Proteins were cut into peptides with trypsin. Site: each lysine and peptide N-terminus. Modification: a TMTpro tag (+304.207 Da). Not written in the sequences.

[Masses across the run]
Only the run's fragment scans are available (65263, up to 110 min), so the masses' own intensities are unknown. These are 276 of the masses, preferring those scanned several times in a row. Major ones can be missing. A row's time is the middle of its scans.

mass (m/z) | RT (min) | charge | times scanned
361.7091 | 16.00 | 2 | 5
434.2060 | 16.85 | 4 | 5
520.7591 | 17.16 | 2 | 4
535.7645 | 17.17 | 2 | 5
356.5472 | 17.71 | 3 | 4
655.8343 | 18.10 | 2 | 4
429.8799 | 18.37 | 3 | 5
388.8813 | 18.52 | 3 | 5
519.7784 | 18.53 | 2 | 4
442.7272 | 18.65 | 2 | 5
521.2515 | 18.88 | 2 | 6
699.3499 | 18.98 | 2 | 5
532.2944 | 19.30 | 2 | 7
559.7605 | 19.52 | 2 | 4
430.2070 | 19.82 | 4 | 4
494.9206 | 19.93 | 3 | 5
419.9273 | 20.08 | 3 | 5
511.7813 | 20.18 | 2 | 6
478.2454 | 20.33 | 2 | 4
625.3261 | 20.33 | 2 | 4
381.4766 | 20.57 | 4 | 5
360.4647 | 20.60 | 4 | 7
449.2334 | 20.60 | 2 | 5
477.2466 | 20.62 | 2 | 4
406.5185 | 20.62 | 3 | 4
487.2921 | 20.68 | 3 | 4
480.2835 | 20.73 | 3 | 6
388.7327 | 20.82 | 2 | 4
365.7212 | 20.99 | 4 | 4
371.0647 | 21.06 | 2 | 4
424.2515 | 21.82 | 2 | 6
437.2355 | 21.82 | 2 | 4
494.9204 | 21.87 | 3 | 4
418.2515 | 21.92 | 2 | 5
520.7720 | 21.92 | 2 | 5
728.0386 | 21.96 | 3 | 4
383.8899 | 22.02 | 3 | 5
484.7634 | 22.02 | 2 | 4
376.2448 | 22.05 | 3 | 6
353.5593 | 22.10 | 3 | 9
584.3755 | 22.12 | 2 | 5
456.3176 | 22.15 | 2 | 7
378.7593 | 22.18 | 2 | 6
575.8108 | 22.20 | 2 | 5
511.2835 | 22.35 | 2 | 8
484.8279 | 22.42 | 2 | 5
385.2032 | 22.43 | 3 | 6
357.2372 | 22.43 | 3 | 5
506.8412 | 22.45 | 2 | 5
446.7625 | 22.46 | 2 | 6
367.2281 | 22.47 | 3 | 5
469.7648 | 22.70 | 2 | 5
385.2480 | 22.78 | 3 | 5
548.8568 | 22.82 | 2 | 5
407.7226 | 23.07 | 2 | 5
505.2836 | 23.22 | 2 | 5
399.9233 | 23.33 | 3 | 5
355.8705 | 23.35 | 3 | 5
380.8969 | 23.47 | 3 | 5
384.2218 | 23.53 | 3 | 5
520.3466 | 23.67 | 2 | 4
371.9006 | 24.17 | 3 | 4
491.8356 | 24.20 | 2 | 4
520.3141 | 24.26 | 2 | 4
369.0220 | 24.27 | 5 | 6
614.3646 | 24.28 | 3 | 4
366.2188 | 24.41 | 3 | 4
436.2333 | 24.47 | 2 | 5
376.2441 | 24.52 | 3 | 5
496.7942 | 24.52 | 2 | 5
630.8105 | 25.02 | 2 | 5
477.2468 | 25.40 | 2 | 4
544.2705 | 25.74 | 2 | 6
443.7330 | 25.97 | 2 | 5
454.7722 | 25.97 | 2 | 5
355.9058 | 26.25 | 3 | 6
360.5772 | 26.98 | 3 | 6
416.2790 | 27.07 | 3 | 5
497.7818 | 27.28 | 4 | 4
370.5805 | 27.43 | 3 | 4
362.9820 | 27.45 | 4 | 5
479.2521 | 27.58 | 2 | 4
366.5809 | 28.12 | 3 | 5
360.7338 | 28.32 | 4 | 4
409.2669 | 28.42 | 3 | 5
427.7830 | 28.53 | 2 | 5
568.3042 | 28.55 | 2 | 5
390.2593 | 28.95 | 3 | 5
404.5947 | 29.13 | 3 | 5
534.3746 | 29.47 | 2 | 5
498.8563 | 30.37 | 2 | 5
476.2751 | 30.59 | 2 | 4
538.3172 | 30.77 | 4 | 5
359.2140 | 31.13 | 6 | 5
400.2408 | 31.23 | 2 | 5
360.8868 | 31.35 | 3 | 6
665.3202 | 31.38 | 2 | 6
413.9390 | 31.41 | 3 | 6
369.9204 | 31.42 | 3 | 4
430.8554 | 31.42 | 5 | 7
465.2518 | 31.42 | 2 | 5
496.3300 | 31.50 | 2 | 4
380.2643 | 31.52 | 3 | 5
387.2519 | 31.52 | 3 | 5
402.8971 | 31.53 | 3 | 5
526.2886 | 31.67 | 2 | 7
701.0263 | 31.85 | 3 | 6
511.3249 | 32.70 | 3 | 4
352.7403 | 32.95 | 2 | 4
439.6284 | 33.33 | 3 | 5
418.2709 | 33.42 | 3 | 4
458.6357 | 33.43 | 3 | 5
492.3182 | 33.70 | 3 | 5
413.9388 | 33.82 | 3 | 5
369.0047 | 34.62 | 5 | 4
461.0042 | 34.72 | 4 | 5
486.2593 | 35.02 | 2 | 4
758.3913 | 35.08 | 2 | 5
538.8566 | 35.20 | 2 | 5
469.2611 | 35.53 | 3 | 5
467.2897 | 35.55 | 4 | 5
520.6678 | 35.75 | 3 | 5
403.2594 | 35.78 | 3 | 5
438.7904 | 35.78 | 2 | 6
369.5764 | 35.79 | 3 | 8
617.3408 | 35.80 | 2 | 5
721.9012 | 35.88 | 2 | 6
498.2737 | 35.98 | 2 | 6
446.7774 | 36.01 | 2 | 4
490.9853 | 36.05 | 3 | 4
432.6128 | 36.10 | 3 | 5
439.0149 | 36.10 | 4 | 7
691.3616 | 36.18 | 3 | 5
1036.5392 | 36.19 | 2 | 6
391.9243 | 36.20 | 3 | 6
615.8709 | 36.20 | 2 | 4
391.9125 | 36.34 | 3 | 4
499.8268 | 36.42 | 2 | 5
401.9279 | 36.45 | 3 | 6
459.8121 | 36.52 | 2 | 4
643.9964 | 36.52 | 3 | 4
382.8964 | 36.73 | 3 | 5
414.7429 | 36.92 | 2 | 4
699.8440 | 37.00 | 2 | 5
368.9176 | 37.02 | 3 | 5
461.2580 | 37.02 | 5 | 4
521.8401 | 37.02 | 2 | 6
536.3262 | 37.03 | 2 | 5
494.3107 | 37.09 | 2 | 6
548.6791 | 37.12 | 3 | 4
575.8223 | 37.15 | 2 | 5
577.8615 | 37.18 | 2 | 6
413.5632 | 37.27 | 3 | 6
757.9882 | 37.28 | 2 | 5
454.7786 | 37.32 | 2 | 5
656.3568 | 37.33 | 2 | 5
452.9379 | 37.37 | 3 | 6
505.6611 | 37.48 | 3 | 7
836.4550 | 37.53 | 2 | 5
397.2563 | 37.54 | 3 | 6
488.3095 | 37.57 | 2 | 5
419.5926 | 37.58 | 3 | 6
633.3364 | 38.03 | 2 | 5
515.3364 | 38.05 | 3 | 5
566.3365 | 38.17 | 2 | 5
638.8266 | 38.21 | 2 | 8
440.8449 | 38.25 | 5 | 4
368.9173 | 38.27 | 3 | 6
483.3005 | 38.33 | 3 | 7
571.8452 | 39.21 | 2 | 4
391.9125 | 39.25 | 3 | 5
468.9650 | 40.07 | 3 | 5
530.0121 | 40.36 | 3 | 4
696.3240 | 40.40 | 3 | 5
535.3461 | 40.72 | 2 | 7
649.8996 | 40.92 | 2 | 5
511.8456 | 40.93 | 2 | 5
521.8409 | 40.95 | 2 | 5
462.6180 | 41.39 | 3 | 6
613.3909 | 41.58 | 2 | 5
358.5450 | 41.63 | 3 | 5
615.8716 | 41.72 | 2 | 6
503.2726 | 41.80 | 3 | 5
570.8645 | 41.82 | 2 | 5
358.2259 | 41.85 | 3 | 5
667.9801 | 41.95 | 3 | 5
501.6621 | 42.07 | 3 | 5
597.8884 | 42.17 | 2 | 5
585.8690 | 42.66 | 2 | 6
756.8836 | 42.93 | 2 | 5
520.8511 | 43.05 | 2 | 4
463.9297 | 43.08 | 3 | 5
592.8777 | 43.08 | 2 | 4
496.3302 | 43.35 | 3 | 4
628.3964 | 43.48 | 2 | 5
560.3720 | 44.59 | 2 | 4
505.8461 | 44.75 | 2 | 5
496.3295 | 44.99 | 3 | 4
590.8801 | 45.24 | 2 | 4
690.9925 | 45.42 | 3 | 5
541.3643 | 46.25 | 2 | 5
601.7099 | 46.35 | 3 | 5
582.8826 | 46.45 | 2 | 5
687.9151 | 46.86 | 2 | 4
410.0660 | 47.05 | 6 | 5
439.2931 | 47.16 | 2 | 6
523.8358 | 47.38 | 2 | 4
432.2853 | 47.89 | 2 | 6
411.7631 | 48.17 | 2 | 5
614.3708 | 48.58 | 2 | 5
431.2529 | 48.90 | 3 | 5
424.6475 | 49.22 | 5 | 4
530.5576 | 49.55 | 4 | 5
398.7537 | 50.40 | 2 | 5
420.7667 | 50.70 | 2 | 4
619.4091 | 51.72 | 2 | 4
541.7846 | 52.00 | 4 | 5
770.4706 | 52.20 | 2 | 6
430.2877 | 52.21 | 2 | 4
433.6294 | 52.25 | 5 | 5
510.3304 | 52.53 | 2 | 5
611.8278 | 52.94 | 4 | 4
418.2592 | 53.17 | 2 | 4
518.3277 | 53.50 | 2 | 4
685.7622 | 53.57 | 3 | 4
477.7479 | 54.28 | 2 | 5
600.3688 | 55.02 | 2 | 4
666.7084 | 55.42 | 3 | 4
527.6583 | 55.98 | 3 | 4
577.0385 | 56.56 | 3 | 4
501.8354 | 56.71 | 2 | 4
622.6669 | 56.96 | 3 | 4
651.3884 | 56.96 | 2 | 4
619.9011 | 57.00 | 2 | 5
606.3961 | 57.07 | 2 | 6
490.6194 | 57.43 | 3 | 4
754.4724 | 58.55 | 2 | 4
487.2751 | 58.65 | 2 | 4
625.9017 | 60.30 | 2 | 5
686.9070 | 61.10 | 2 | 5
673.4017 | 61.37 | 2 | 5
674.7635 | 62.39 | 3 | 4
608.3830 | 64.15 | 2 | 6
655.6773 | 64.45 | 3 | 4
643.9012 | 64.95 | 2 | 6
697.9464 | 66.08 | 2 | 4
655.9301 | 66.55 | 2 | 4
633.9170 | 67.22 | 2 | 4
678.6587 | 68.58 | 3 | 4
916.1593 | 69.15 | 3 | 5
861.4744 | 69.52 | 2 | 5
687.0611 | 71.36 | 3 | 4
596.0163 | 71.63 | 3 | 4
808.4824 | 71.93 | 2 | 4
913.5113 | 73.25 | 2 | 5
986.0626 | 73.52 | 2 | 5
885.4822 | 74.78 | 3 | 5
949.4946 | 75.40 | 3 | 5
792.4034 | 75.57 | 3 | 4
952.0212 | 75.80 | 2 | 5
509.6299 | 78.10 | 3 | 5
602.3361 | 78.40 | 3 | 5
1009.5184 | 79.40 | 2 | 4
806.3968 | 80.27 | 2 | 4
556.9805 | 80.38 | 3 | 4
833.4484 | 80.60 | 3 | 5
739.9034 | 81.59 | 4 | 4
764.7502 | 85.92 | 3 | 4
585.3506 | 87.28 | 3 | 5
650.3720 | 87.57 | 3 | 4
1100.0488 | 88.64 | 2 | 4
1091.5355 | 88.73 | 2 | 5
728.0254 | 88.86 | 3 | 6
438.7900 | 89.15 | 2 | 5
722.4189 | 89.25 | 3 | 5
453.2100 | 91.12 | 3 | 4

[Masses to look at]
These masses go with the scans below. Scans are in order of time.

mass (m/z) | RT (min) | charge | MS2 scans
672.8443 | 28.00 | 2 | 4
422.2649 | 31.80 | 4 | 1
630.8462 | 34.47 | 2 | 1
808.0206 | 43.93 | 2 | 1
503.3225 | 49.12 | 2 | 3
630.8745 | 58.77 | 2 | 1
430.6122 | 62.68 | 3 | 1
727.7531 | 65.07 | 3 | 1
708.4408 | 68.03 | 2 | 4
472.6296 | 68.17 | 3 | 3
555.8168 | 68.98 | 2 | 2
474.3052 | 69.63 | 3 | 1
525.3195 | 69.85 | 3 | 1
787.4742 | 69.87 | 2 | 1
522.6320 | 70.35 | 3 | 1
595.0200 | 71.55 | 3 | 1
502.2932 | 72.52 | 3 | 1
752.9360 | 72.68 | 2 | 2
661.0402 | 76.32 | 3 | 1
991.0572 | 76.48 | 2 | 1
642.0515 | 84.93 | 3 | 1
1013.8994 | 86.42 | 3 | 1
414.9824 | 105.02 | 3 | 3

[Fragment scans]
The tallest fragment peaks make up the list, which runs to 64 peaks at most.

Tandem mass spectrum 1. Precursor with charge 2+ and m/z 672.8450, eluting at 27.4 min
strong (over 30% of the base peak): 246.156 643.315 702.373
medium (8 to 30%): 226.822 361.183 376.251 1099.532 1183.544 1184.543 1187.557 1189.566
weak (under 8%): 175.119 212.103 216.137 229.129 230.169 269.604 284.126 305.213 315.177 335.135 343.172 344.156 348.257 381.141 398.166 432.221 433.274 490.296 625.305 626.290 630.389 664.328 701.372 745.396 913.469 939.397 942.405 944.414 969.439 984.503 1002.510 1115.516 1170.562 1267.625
Peak assignments:
175.12	y1+
246.16	y2+
361.18	y3+
432.22	y4+
643.32	y6+
969.44	y10+
376.25	b1+
433.27	b2+
490.30	b3+
702.37	b5+
913.47	b7+
984.50	b8+
1099.53	b9+
1170.56	b10+
229.13	y2-NH3+
343.17	y3-H2O+
344.16	y3-NH3+
626.29	y6-NH3+
348.26	a1+
664.33	parent-NH3++
212.10	internal PN
398.17	internal DPNA
305.21	cleaved tag
Proposed peptide: AGGPDPNAN(+0.98)AR
Probability correct: 0.99

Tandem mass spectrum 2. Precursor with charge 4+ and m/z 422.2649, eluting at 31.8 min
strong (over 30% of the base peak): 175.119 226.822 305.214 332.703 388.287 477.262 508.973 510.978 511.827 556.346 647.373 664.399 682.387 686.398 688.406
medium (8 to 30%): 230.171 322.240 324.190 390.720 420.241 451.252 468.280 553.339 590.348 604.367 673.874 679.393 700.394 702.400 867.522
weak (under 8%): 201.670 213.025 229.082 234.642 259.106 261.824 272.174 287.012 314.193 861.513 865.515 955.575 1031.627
Peak assignments:
175.12	y1+
468.28	y3+
234.64	y3++
664.40	y5+
332.70	y5++
420.24	b1+
477.26	b2+
590.35	b3+
511.83	b4++
314.19	y2-NH3+
451.25	y3-NH3+
647.37	y5-NH3+
324.19	y5-NH3++
305.21	cleaved tag
Proposed peptide: DGLKPVHRR
Probability correct: 0.99

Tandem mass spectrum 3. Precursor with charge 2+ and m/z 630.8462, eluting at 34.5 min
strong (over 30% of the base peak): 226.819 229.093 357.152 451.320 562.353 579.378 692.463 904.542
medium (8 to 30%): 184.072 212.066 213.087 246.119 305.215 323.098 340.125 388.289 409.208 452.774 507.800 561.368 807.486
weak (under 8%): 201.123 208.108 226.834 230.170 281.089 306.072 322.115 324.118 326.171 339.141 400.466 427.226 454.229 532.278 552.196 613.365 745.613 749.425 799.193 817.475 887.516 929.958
Peak assignments: -
Proposed peptide: no reliable match

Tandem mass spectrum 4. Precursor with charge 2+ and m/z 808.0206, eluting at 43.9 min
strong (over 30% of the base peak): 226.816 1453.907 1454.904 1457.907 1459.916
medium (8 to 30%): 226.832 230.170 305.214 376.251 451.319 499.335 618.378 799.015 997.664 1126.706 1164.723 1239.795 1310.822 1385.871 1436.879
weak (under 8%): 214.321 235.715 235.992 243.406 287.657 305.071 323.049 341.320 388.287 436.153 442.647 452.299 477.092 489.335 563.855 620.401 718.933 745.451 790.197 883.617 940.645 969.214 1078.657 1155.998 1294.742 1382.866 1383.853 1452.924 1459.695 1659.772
Peak assignments:
451.32	y1+
883.62	y2+
940.65	y3+
997.66	y4+
499.34	y4++
1126.71	y5+
563.86	y5++
1239.80	y6+
620.40	y6++
376.25	b1+
489.34	b2+
618.38	b3+
1164.72	b6+
799.02	parent-H2O++
305.21	cleaved tag
Proposed peptide: ALEGGKK
Probability correct: 0.99

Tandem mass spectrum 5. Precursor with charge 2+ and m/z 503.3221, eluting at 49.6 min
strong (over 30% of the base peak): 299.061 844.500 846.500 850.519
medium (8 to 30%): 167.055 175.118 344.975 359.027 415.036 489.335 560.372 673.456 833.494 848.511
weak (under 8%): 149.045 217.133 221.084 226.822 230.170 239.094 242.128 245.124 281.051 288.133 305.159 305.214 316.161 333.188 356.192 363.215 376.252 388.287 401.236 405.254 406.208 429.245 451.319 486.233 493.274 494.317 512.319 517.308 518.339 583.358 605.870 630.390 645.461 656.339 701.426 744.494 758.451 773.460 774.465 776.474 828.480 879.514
Peak assignments:
175.12	y1+
333.19	y3+
517.31	y5+
630.39	y6+
376.25	b1+
489.34	b2+
560.37	b3+
673.46	b4+
744.49	b5+
245.12	y2-NH3+
316.16	y3-NH3+
429.25	y4-NH3+
645.46	a4+
494.32	parent-H2O++
305.21	cleaved tag
Proposed peptide: ALAIASR
Probability correct: 0.99

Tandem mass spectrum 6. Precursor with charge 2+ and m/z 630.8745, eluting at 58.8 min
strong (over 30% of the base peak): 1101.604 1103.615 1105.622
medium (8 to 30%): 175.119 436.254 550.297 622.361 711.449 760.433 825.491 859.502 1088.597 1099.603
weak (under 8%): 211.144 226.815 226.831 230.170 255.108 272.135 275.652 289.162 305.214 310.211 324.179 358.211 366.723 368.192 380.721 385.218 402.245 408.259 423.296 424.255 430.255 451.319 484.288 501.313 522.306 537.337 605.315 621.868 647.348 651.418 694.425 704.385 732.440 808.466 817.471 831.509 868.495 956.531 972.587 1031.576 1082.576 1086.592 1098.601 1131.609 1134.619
Peak assignments:
175.12	y1+
289.16	y2+
402.25	y3+
501.31	y4+
711.45	y6+
825.49	y7+
436.25	b1+
550.30	b2+
647.35	b3+
760.43	b4+
859.50	b5+
972.59	b6+
272.14	y2-NH3+
385.22	y3-NH3+
484.29	y4-NH3+
694.43	y6-NH3+
808.47	y7-NH3+
408.26	a1+
522.31	a2+
732.44	a4+
831.51	a5+
621.87	parent-H2O++
622.36	parent-NH3++
310.21	internal PIV
423.30	internal PIVI
424.26	internal NPIV
537.34	internal PIVIN
305.21	cleaved tag
Proposed peptide: MNPIVINR
Probability correct: 0.99

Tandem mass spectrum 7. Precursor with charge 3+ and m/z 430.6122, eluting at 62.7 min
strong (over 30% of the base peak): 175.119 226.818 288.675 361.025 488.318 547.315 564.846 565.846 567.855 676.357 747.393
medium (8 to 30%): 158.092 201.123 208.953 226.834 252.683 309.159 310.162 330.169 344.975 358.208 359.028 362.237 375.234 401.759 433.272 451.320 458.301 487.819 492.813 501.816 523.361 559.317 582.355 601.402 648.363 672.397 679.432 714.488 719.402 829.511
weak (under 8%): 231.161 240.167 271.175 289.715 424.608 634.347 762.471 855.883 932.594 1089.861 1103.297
Peak assignments:
175.12	y1+
375.23	y3+
488.32	y4+
601.40	y5+
714.49	y6+
829.51	y7+
231.16	b1++
288.68	b2++
401.76	b4++
458.30	b5++
501.82	b6++
158.09	y1-NH3+
271.18	y2-NH3+
358.21	y3-NH3+
559.32	b2-NH3+
672.40	b3-NH3+
492.81	b6-H2O++
424.61	parent-H2O+++
Proposed peptide: RDILISLR
Probability correct: 0.50
Other possibilities: RDIILSLR 0.50

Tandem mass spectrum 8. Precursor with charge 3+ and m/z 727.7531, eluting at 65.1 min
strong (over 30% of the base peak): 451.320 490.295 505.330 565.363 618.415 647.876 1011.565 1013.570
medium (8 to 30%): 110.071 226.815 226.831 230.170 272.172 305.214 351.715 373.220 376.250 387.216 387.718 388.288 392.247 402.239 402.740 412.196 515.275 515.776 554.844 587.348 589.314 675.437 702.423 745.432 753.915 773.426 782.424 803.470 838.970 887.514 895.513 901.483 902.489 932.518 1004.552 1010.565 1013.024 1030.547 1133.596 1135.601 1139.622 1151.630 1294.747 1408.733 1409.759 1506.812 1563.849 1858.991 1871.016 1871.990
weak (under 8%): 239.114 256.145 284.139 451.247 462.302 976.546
Peak assignments:
272.17	y2+
554.84	y6++
1294.75	y8+
647.88	y8++
1409.76	y9+
1506.81	y10+
753.92	y10++
1563.85	y11+
782.42	y11++
838.97	y12++
895.51	y13++
392.25	b1+
505.33	b2+
618.42	b3+
675.44	b4+
887.51	b6+
773.43	y11-H2O++
305.21	cleaved tag
Proposed peptide: SLIGPDGEQYKLPR
Probability correct: 0.99
Likely interfering peptide: ANPWQQFAETHNK, 3+, precursor 727.06. Ions: y1+ 451.32, b2+ 490.30, y2+ 565.36, b3+ 587.35, y3+ 702.42, y4+ 803.47, b5+ 901.48, y5+ 932.52

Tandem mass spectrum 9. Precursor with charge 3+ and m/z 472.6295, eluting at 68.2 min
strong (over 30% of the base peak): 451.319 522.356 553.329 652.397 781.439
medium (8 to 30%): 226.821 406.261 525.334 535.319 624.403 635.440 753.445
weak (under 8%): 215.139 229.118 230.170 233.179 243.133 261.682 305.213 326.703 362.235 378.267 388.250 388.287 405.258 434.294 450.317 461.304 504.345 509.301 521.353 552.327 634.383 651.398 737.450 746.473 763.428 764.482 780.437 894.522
Peak assignments:
451.32	y1+
522.36	y2+
261.68	y2++
635.44	y3+
764.48	y4+
406.26	b1+
553.33	b2+
652.40	b3+
781.44	b4+
894.52	b5+
434.29	y1-NH3+
504.35	y2-H2O+
746.47	y4-H2O+
535.32	b2-H2O+
634.38	b3-H2O+
763.43	b4-H2O+
378.27	a1+
525.33	a2+
624.40	a3+
753.45	a4+
215.14	internal EI-CO
229.12	internal VE
243.13	internal EI
305.21	cleaved tag
Proposed peptide: TFVEIAK
Probability correct: 0.99

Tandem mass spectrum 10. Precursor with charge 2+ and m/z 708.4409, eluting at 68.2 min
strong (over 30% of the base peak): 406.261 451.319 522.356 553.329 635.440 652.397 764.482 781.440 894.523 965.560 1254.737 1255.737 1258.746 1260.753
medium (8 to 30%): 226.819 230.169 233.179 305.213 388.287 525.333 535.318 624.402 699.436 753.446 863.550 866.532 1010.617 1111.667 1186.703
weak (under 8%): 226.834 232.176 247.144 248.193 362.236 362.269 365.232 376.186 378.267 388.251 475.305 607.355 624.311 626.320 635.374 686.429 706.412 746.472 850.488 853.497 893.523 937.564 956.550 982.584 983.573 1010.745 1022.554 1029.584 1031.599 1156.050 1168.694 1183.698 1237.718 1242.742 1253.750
The same neutral mass as scan 9, at another charge and at about the same time. The peaks in common include that scan's b2+, b3+, b4+, b5+, y1+, y2+, y3+ and y4+.
Peak assignments:
451.32	y1+
522.36	y2+
635.44	y3+
764.48	y4+
863.55	y5+
1010.62	y6+
406.26	b1+
553.33	b2+
652.40	b3+
781.44	b4+
894.52	b5+
965.56	b6+
746.47	y4-H2O+
535.32	b2-H2O+
378.27	a1+
525.33	a2+
624.40	a3+
753.45	a4+
866.53	a5+
937.56	a6+
699.44	parent-H2O++
247.14	internal FV
376.19	internal FVE
305.21	cleaved tag
Proposed peptide: TFVEIAK
Probability correct: 0.99

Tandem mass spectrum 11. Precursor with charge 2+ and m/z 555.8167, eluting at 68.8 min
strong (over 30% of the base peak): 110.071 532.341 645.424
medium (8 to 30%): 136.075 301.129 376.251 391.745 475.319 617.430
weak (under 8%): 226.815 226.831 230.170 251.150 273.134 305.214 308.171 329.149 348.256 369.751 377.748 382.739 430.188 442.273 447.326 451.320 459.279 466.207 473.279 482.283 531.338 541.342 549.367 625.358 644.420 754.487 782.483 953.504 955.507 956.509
Peak assignments:
329.15	y2+
466.21	y3+
376.25	b1+
475.32	b2+
532.34	b3+
645.42	b4+
782.48	b5+
391.75	b5++
473.28	b6++
382.74	b5-H2O++
348.26	a1+
447.33	a2+
617.43	a4+
754.49	a5+
251.15	internal LH
273.13	internal HY-CO
301.13	internal HY
308.17	internal GLH
110.07	Imm-H
136.08	Imm-Y
305.21	cleaved tag
Proposed peptide: AVGLHYF
Probability correct: 0.98

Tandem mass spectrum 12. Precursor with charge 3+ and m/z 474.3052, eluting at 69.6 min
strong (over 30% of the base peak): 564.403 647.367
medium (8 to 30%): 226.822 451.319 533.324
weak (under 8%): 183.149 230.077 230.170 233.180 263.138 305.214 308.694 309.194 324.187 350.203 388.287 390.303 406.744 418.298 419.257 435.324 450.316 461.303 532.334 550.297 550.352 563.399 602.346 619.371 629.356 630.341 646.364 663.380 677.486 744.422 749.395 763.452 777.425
Peak assignments:
451.32	y1+
564.40	y2+
677.49	y3+
418.30	b1+
533.32	b2+
647.37	b3+
744.42	b4+
629.36	b3-H2O+
630.34	b3-NH3+
390.30	a1+
619.37	a3+
230.08	internal DN
305.21	cleaved tag
Proposed peptide: LDNPILK
Probability correct: 0.98

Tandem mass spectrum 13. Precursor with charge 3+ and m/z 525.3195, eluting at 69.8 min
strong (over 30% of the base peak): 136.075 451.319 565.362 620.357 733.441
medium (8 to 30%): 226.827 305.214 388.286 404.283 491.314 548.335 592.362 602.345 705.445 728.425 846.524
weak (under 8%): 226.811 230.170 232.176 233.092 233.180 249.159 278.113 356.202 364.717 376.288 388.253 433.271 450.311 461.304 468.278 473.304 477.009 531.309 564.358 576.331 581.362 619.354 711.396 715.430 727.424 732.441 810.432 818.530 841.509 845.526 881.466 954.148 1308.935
Peak assignments:
451.32	y1+
565.36	y2+
728.43	y3+
364.72	y3++
841.51	y4+
404.28	b1+
491.31	b2+
620.36	b3+
733.44	b4+
846.52	b5+
548.34	y2-NH3+
711.40	y3-NH3+
356.20	y3-NH3++
473.30	b2-H2O+
602.35	b3-H2O+
715.43	b4-H2O+
376.29	a1+
592.36	a3+
705.45	a4+
818.53	a5+
278.11	internal YN
136.08	Imm-Y
305.21	cleaved tag
Proposed peptide: VSEILYNK
Probability correct: 0.99

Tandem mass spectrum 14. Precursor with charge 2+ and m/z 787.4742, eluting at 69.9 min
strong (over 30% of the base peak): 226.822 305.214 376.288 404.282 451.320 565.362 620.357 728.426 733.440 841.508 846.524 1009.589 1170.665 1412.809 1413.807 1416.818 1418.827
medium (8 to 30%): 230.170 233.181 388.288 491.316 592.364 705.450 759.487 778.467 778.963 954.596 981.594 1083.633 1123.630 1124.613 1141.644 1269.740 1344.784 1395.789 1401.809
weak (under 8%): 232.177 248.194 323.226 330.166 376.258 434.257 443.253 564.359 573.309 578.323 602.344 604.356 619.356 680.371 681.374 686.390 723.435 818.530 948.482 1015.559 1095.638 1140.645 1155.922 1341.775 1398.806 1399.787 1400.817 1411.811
Same neutral mass as scan 13, in a different charge state and at about the same time. Shared peaks include that scan's b2+, b3+, b4+, b5+, y1+, y2+, y3+ and y4+.
Peak assignments:
451.32	y1+
565.36	y2+
728.43	y3+
841.51	y4+
954.60	y5+
1083.63	y6+
1170.67	y7+
404.28	b1+
491.32	b2+
620.36	b3+
733.44	b4+
846.52	b5+
1009.59	b6+
1123.63	b7+
602.34	b3-H2O+
376.29	a1+
592.36	a3+
705.45	a4+
818.53	a5+
981.59	a6+
1095.64	a7+
778.47	parent-H2O++
778.96	parent-NH3++
330.17	internal SEI
443.25	internal SEIL
305.21	cleaved tag
Proposed peptide: VSEILYNK
Probability correct: 0.99

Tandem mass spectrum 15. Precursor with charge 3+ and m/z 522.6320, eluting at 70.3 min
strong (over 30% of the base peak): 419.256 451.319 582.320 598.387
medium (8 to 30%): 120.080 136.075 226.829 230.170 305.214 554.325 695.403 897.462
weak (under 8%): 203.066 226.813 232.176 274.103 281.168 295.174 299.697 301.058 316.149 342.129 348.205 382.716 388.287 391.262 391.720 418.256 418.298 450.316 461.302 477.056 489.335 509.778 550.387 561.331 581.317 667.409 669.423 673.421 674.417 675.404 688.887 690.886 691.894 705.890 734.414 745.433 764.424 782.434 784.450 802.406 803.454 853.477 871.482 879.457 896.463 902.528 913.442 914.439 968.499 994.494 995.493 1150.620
Peak assignments:
451.32	y1+
598.39	y2+
299.70	y2++
669.42	y3+
784.45	y4+
871.48	y5+
419.26	b1+
582.32	b2+
695.40	b3+
782.43	b4+
897.46	b5+
968.50	b6+
853.48	y5-H2O+
764.42	b4-H2O+
879.46	b5-H2O+
391.26	a1+
554.33	a2+
667.41	a3+
203.07	internal SD
274.10	internal SDA
316.15	internal LSD
120.08	Imm-F
136.08	Imm-Y
305.21	cleaved tag
Proposed peptide: NYLSDAFK
Probability correct: 0.99
Likely interfering peptide: QAGIEVLVK, 3+, precursor 522.34. Ions: y2+ 550.39, b3+ 561.33, b4+ 674.42, b5+ 803.45, b6+ 902.53

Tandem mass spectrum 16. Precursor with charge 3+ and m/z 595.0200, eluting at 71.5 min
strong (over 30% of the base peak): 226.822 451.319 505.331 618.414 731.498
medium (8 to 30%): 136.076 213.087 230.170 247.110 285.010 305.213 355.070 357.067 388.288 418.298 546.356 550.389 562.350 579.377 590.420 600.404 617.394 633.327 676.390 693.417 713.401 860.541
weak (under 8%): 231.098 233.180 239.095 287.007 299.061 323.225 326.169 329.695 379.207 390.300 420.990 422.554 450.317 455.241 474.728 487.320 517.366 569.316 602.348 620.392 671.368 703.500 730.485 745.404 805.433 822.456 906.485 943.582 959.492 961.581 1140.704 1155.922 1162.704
Peak assignments:
451.32	y1+
579.38	y2+
693.42	y3+
822.46	y4+
418.30	b1+
505.33	b2+
618.41	b3+
731.50	b4+
860.54	b5+
961.58	b6+
562.35	y2-NH3+
676.39	y3-NH3+
805.43	y4-NH3+
906.49	y5-NH3+
487.32	b2-H2O+
600.40	b3-H2O+
943.58	b6-H2O+
390.30	a1+
590.42	a3+
703.50	a4+
213.09	internal ET-H2O
231.10	internal ET
305.21	cleaved tag
Proposed peptide: LSLLETENQK
Probability correct: 0.99

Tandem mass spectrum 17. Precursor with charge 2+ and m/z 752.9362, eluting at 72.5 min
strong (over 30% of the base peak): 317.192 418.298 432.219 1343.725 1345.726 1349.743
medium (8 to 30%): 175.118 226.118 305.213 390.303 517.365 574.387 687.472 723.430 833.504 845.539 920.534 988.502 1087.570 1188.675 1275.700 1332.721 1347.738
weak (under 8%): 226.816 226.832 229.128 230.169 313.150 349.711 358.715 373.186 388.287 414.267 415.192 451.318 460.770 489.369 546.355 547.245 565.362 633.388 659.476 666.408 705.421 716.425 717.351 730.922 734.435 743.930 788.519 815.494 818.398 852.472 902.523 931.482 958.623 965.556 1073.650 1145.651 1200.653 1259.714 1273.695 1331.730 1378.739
Peak assignments:
175.12	y1+
317.19	y3+
432.22	y4+
547.25	y5+
717.35	y7+
818.40	y8+
931.48	y9+
988.50	y10+
1087.57	y11+
418.30	b1+
517.37	b2+
574.39	b3+
687.47	b4+
788.52	b5+
845.54	b6+
958.62	b7+
1073.65	b8+
1188.68	b9+
1259.71	b10+
229.13	y2-NH3+
415.19	y4-NH3+
390.30	a1+
489.37	a2+
659.48	a4+
743.93	parent-H2O++
305.21	cleaved tag
Proposed peptide: LVGLTGIDDAAR
Probability correct: 0.99
Likely interfering peptide: LQSTVSPQFLEGTNK, 3+, precursor 753.09. Ions: y1+ 451.32, b2+ 546.36, y2+ 565.36, b3+ 633.39, y3+ 666.41, y4+ 723.43, b4+ 734.44, b5+ 833.50, y5+ 852.47, b6+ 920.53, y6+ 965.56, b8+ 1145.65

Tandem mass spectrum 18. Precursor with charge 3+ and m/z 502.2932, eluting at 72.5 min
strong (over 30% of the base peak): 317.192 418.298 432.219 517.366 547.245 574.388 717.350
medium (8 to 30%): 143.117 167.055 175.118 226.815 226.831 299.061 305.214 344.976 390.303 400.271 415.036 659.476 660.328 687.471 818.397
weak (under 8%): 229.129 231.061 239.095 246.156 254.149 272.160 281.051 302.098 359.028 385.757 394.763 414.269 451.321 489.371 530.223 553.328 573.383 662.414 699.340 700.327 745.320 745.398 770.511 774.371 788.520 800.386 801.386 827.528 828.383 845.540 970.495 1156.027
Same neutral mass as scan 17, at another charge and at about the same time. The peaks in common include scan 17's b5+, b6+, y1+, y3+, y4+, y5+, y7+ and y8+.
Peak assignments:
175.12	y1+
246.16	y2+
317.19	y3+
432.22	y4+
547.25	y5+
660.33	y6+
717.35	y7+
818.40	y8+
418.30	b1+
517.37	b2+
574.39	b3+
687.47	b4+
788.52	b5+
845.54	b6+
229.13	y2-NH3+
530.22	y5-NH3+
699.34	y7-H2O+
700.33	y7-NH3+
800.39	y8-H2O+
970.50	y10-H2O+
770.51	b5-H2O+
827.53	b6-H2O+
390.30	a1+
489.37	a2+
659.48	a4+
231.06	internal DD
254.15	internal GLT-H2O
272.16	internal GLT
302.10	internal DDA
305.21	cleaved tag
Proposed peptide: LVGLTGIDDAAR
Probability correct: 0.99

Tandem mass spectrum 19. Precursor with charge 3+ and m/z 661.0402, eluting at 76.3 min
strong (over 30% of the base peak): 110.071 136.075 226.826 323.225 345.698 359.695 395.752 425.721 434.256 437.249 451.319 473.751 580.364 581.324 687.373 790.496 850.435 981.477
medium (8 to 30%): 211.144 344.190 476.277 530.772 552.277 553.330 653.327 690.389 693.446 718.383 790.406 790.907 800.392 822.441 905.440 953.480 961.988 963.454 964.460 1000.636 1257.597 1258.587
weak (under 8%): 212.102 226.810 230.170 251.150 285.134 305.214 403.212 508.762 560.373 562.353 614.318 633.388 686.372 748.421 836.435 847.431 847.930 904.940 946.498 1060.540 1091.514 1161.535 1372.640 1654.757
Peak assignments:
451.32	y1+
580.36	y2+
693.45	y3+
790.50	y4+
395.75	y4++
1000.64	y6+
476.28	b3+
687.37	b5+
850.44	b6+
981.48	b7+
562.35	y2-H2O+
822.44	a6+
953.48	a7+
212.10	internal GGP
136.08	Imm-Y
305.21	cleaved tag
Proposed peptide: GGGPNYMPIPLEK
Probability correct: 0.99

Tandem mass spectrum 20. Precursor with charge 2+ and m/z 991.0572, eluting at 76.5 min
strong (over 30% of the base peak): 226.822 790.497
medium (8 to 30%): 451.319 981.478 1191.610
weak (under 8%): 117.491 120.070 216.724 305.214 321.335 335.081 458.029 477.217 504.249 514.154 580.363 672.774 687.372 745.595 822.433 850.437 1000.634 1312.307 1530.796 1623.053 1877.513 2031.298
The same neutral mass as scan 19, at another charge and at about the same time. Recurring here: that scan's b5+, b6+, b7+, y1+, y2+, y4+ and y6+.
Peak assignments:
451.32	y1+
580.36	y2+
790.50	y4+
1000.63	y6+
687.37	b5+
850.44	b6+
981.48	b7+
1191.61	b9+
1530.80	b12+
305.21	cleaved tag
Proposed peptide: GGGPNYMPIPLEK
Probability correct: 0.99

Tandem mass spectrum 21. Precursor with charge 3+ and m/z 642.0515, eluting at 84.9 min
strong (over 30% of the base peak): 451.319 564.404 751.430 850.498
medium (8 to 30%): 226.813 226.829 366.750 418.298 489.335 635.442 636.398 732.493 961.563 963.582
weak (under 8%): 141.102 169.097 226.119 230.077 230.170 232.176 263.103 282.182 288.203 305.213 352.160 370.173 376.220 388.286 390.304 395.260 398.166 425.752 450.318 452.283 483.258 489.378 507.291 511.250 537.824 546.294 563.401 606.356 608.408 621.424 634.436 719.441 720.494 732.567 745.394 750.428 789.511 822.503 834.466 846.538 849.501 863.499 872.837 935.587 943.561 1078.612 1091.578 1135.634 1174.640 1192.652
Peak assignments:
451.32	y1+
564.40	y2+
621.42	y3+
720.49	y4+
452.28	b1+
606.36	b3+
719.44	b4+
834.47	b5+
1091.58	b7+
511.25	internal PGIDQ
305.21	cleaved tag
Proposed peptide: FPGIDQELVGIK
Probability correct: 0.99
Likely interfering peptide: LAFDVINGGPALK, 3+, precursor 641.72. Ions: b2+ 489.34, y3+ 635.44, y4+ 732.49, b4+ 751.43, y5+ 789.51, y6+ 846.54, b5+ 850.50, b6+ 963.58

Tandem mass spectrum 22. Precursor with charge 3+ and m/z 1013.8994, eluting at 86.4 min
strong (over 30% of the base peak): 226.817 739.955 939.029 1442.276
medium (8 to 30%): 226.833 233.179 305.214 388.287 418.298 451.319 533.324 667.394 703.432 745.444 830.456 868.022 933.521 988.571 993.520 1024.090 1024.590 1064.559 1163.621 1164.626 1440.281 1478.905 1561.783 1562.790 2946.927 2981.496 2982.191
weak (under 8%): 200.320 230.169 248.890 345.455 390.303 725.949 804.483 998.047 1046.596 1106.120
Peak assignments:
451.32	y1+
667.39	y3+
830.46	y4+
993.52	y5+
1064.56	y6+
1163.62	y7+
1561.78	y10+
418.30	b1+
533.32	b2+
703.43	b4+
804.48	b5+
933.52	b6+
1046.60	b7+
1478.91	b8+
739.96	b8++
939.03	b11++
988.57	b12++
1024.09	b13++
390.30	a1+
305.21	cleaved tag
1024.59	b13++ 13C
1164.63	y7+ 13C
1562.79	y10+ 13C
Proposed peptide: LDGLTEIKPWDVAYYSEK
Probability correct: 0.99

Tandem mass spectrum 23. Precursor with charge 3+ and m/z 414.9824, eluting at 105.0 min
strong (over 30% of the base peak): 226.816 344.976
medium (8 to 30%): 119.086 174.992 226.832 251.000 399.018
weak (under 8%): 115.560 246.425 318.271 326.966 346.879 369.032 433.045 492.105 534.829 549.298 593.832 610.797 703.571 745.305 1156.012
Peak assignments: -
Proposed peptide: unidentified

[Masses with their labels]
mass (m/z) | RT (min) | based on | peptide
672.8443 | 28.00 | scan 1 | AGGPDPNAN(+0.98)AR
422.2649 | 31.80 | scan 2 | DGLKPVHRR
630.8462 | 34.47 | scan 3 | unlabelled
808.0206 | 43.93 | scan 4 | ALEGGKK
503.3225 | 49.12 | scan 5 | ALAIASR
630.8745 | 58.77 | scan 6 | MNPIVINR
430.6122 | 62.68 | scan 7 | RDILISLR (I or L uncertain)
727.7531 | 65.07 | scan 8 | SLIGPDGEQYKLPR
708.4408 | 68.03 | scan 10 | TFVEIAK
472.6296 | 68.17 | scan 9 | TFVEIAK
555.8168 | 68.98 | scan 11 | AVGLHYF
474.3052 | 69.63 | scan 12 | LDNPILK
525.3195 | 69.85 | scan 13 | VSEILYNK
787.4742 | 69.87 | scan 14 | VSEILYNK
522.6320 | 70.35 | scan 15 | NYLSDAFK
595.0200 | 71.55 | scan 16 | LSLLETENQK
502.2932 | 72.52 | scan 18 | LVGLTGIDDAAR
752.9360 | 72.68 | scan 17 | LVGLTGIDDAAR
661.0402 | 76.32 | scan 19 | GGGPNYMPIPLEK
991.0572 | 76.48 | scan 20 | GGGPNYMPIPLEK
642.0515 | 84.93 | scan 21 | FPGIDQELVGIK
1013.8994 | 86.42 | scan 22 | LDGLTEIKPWDVAYYSEK
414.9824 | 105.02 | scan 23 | unlabelled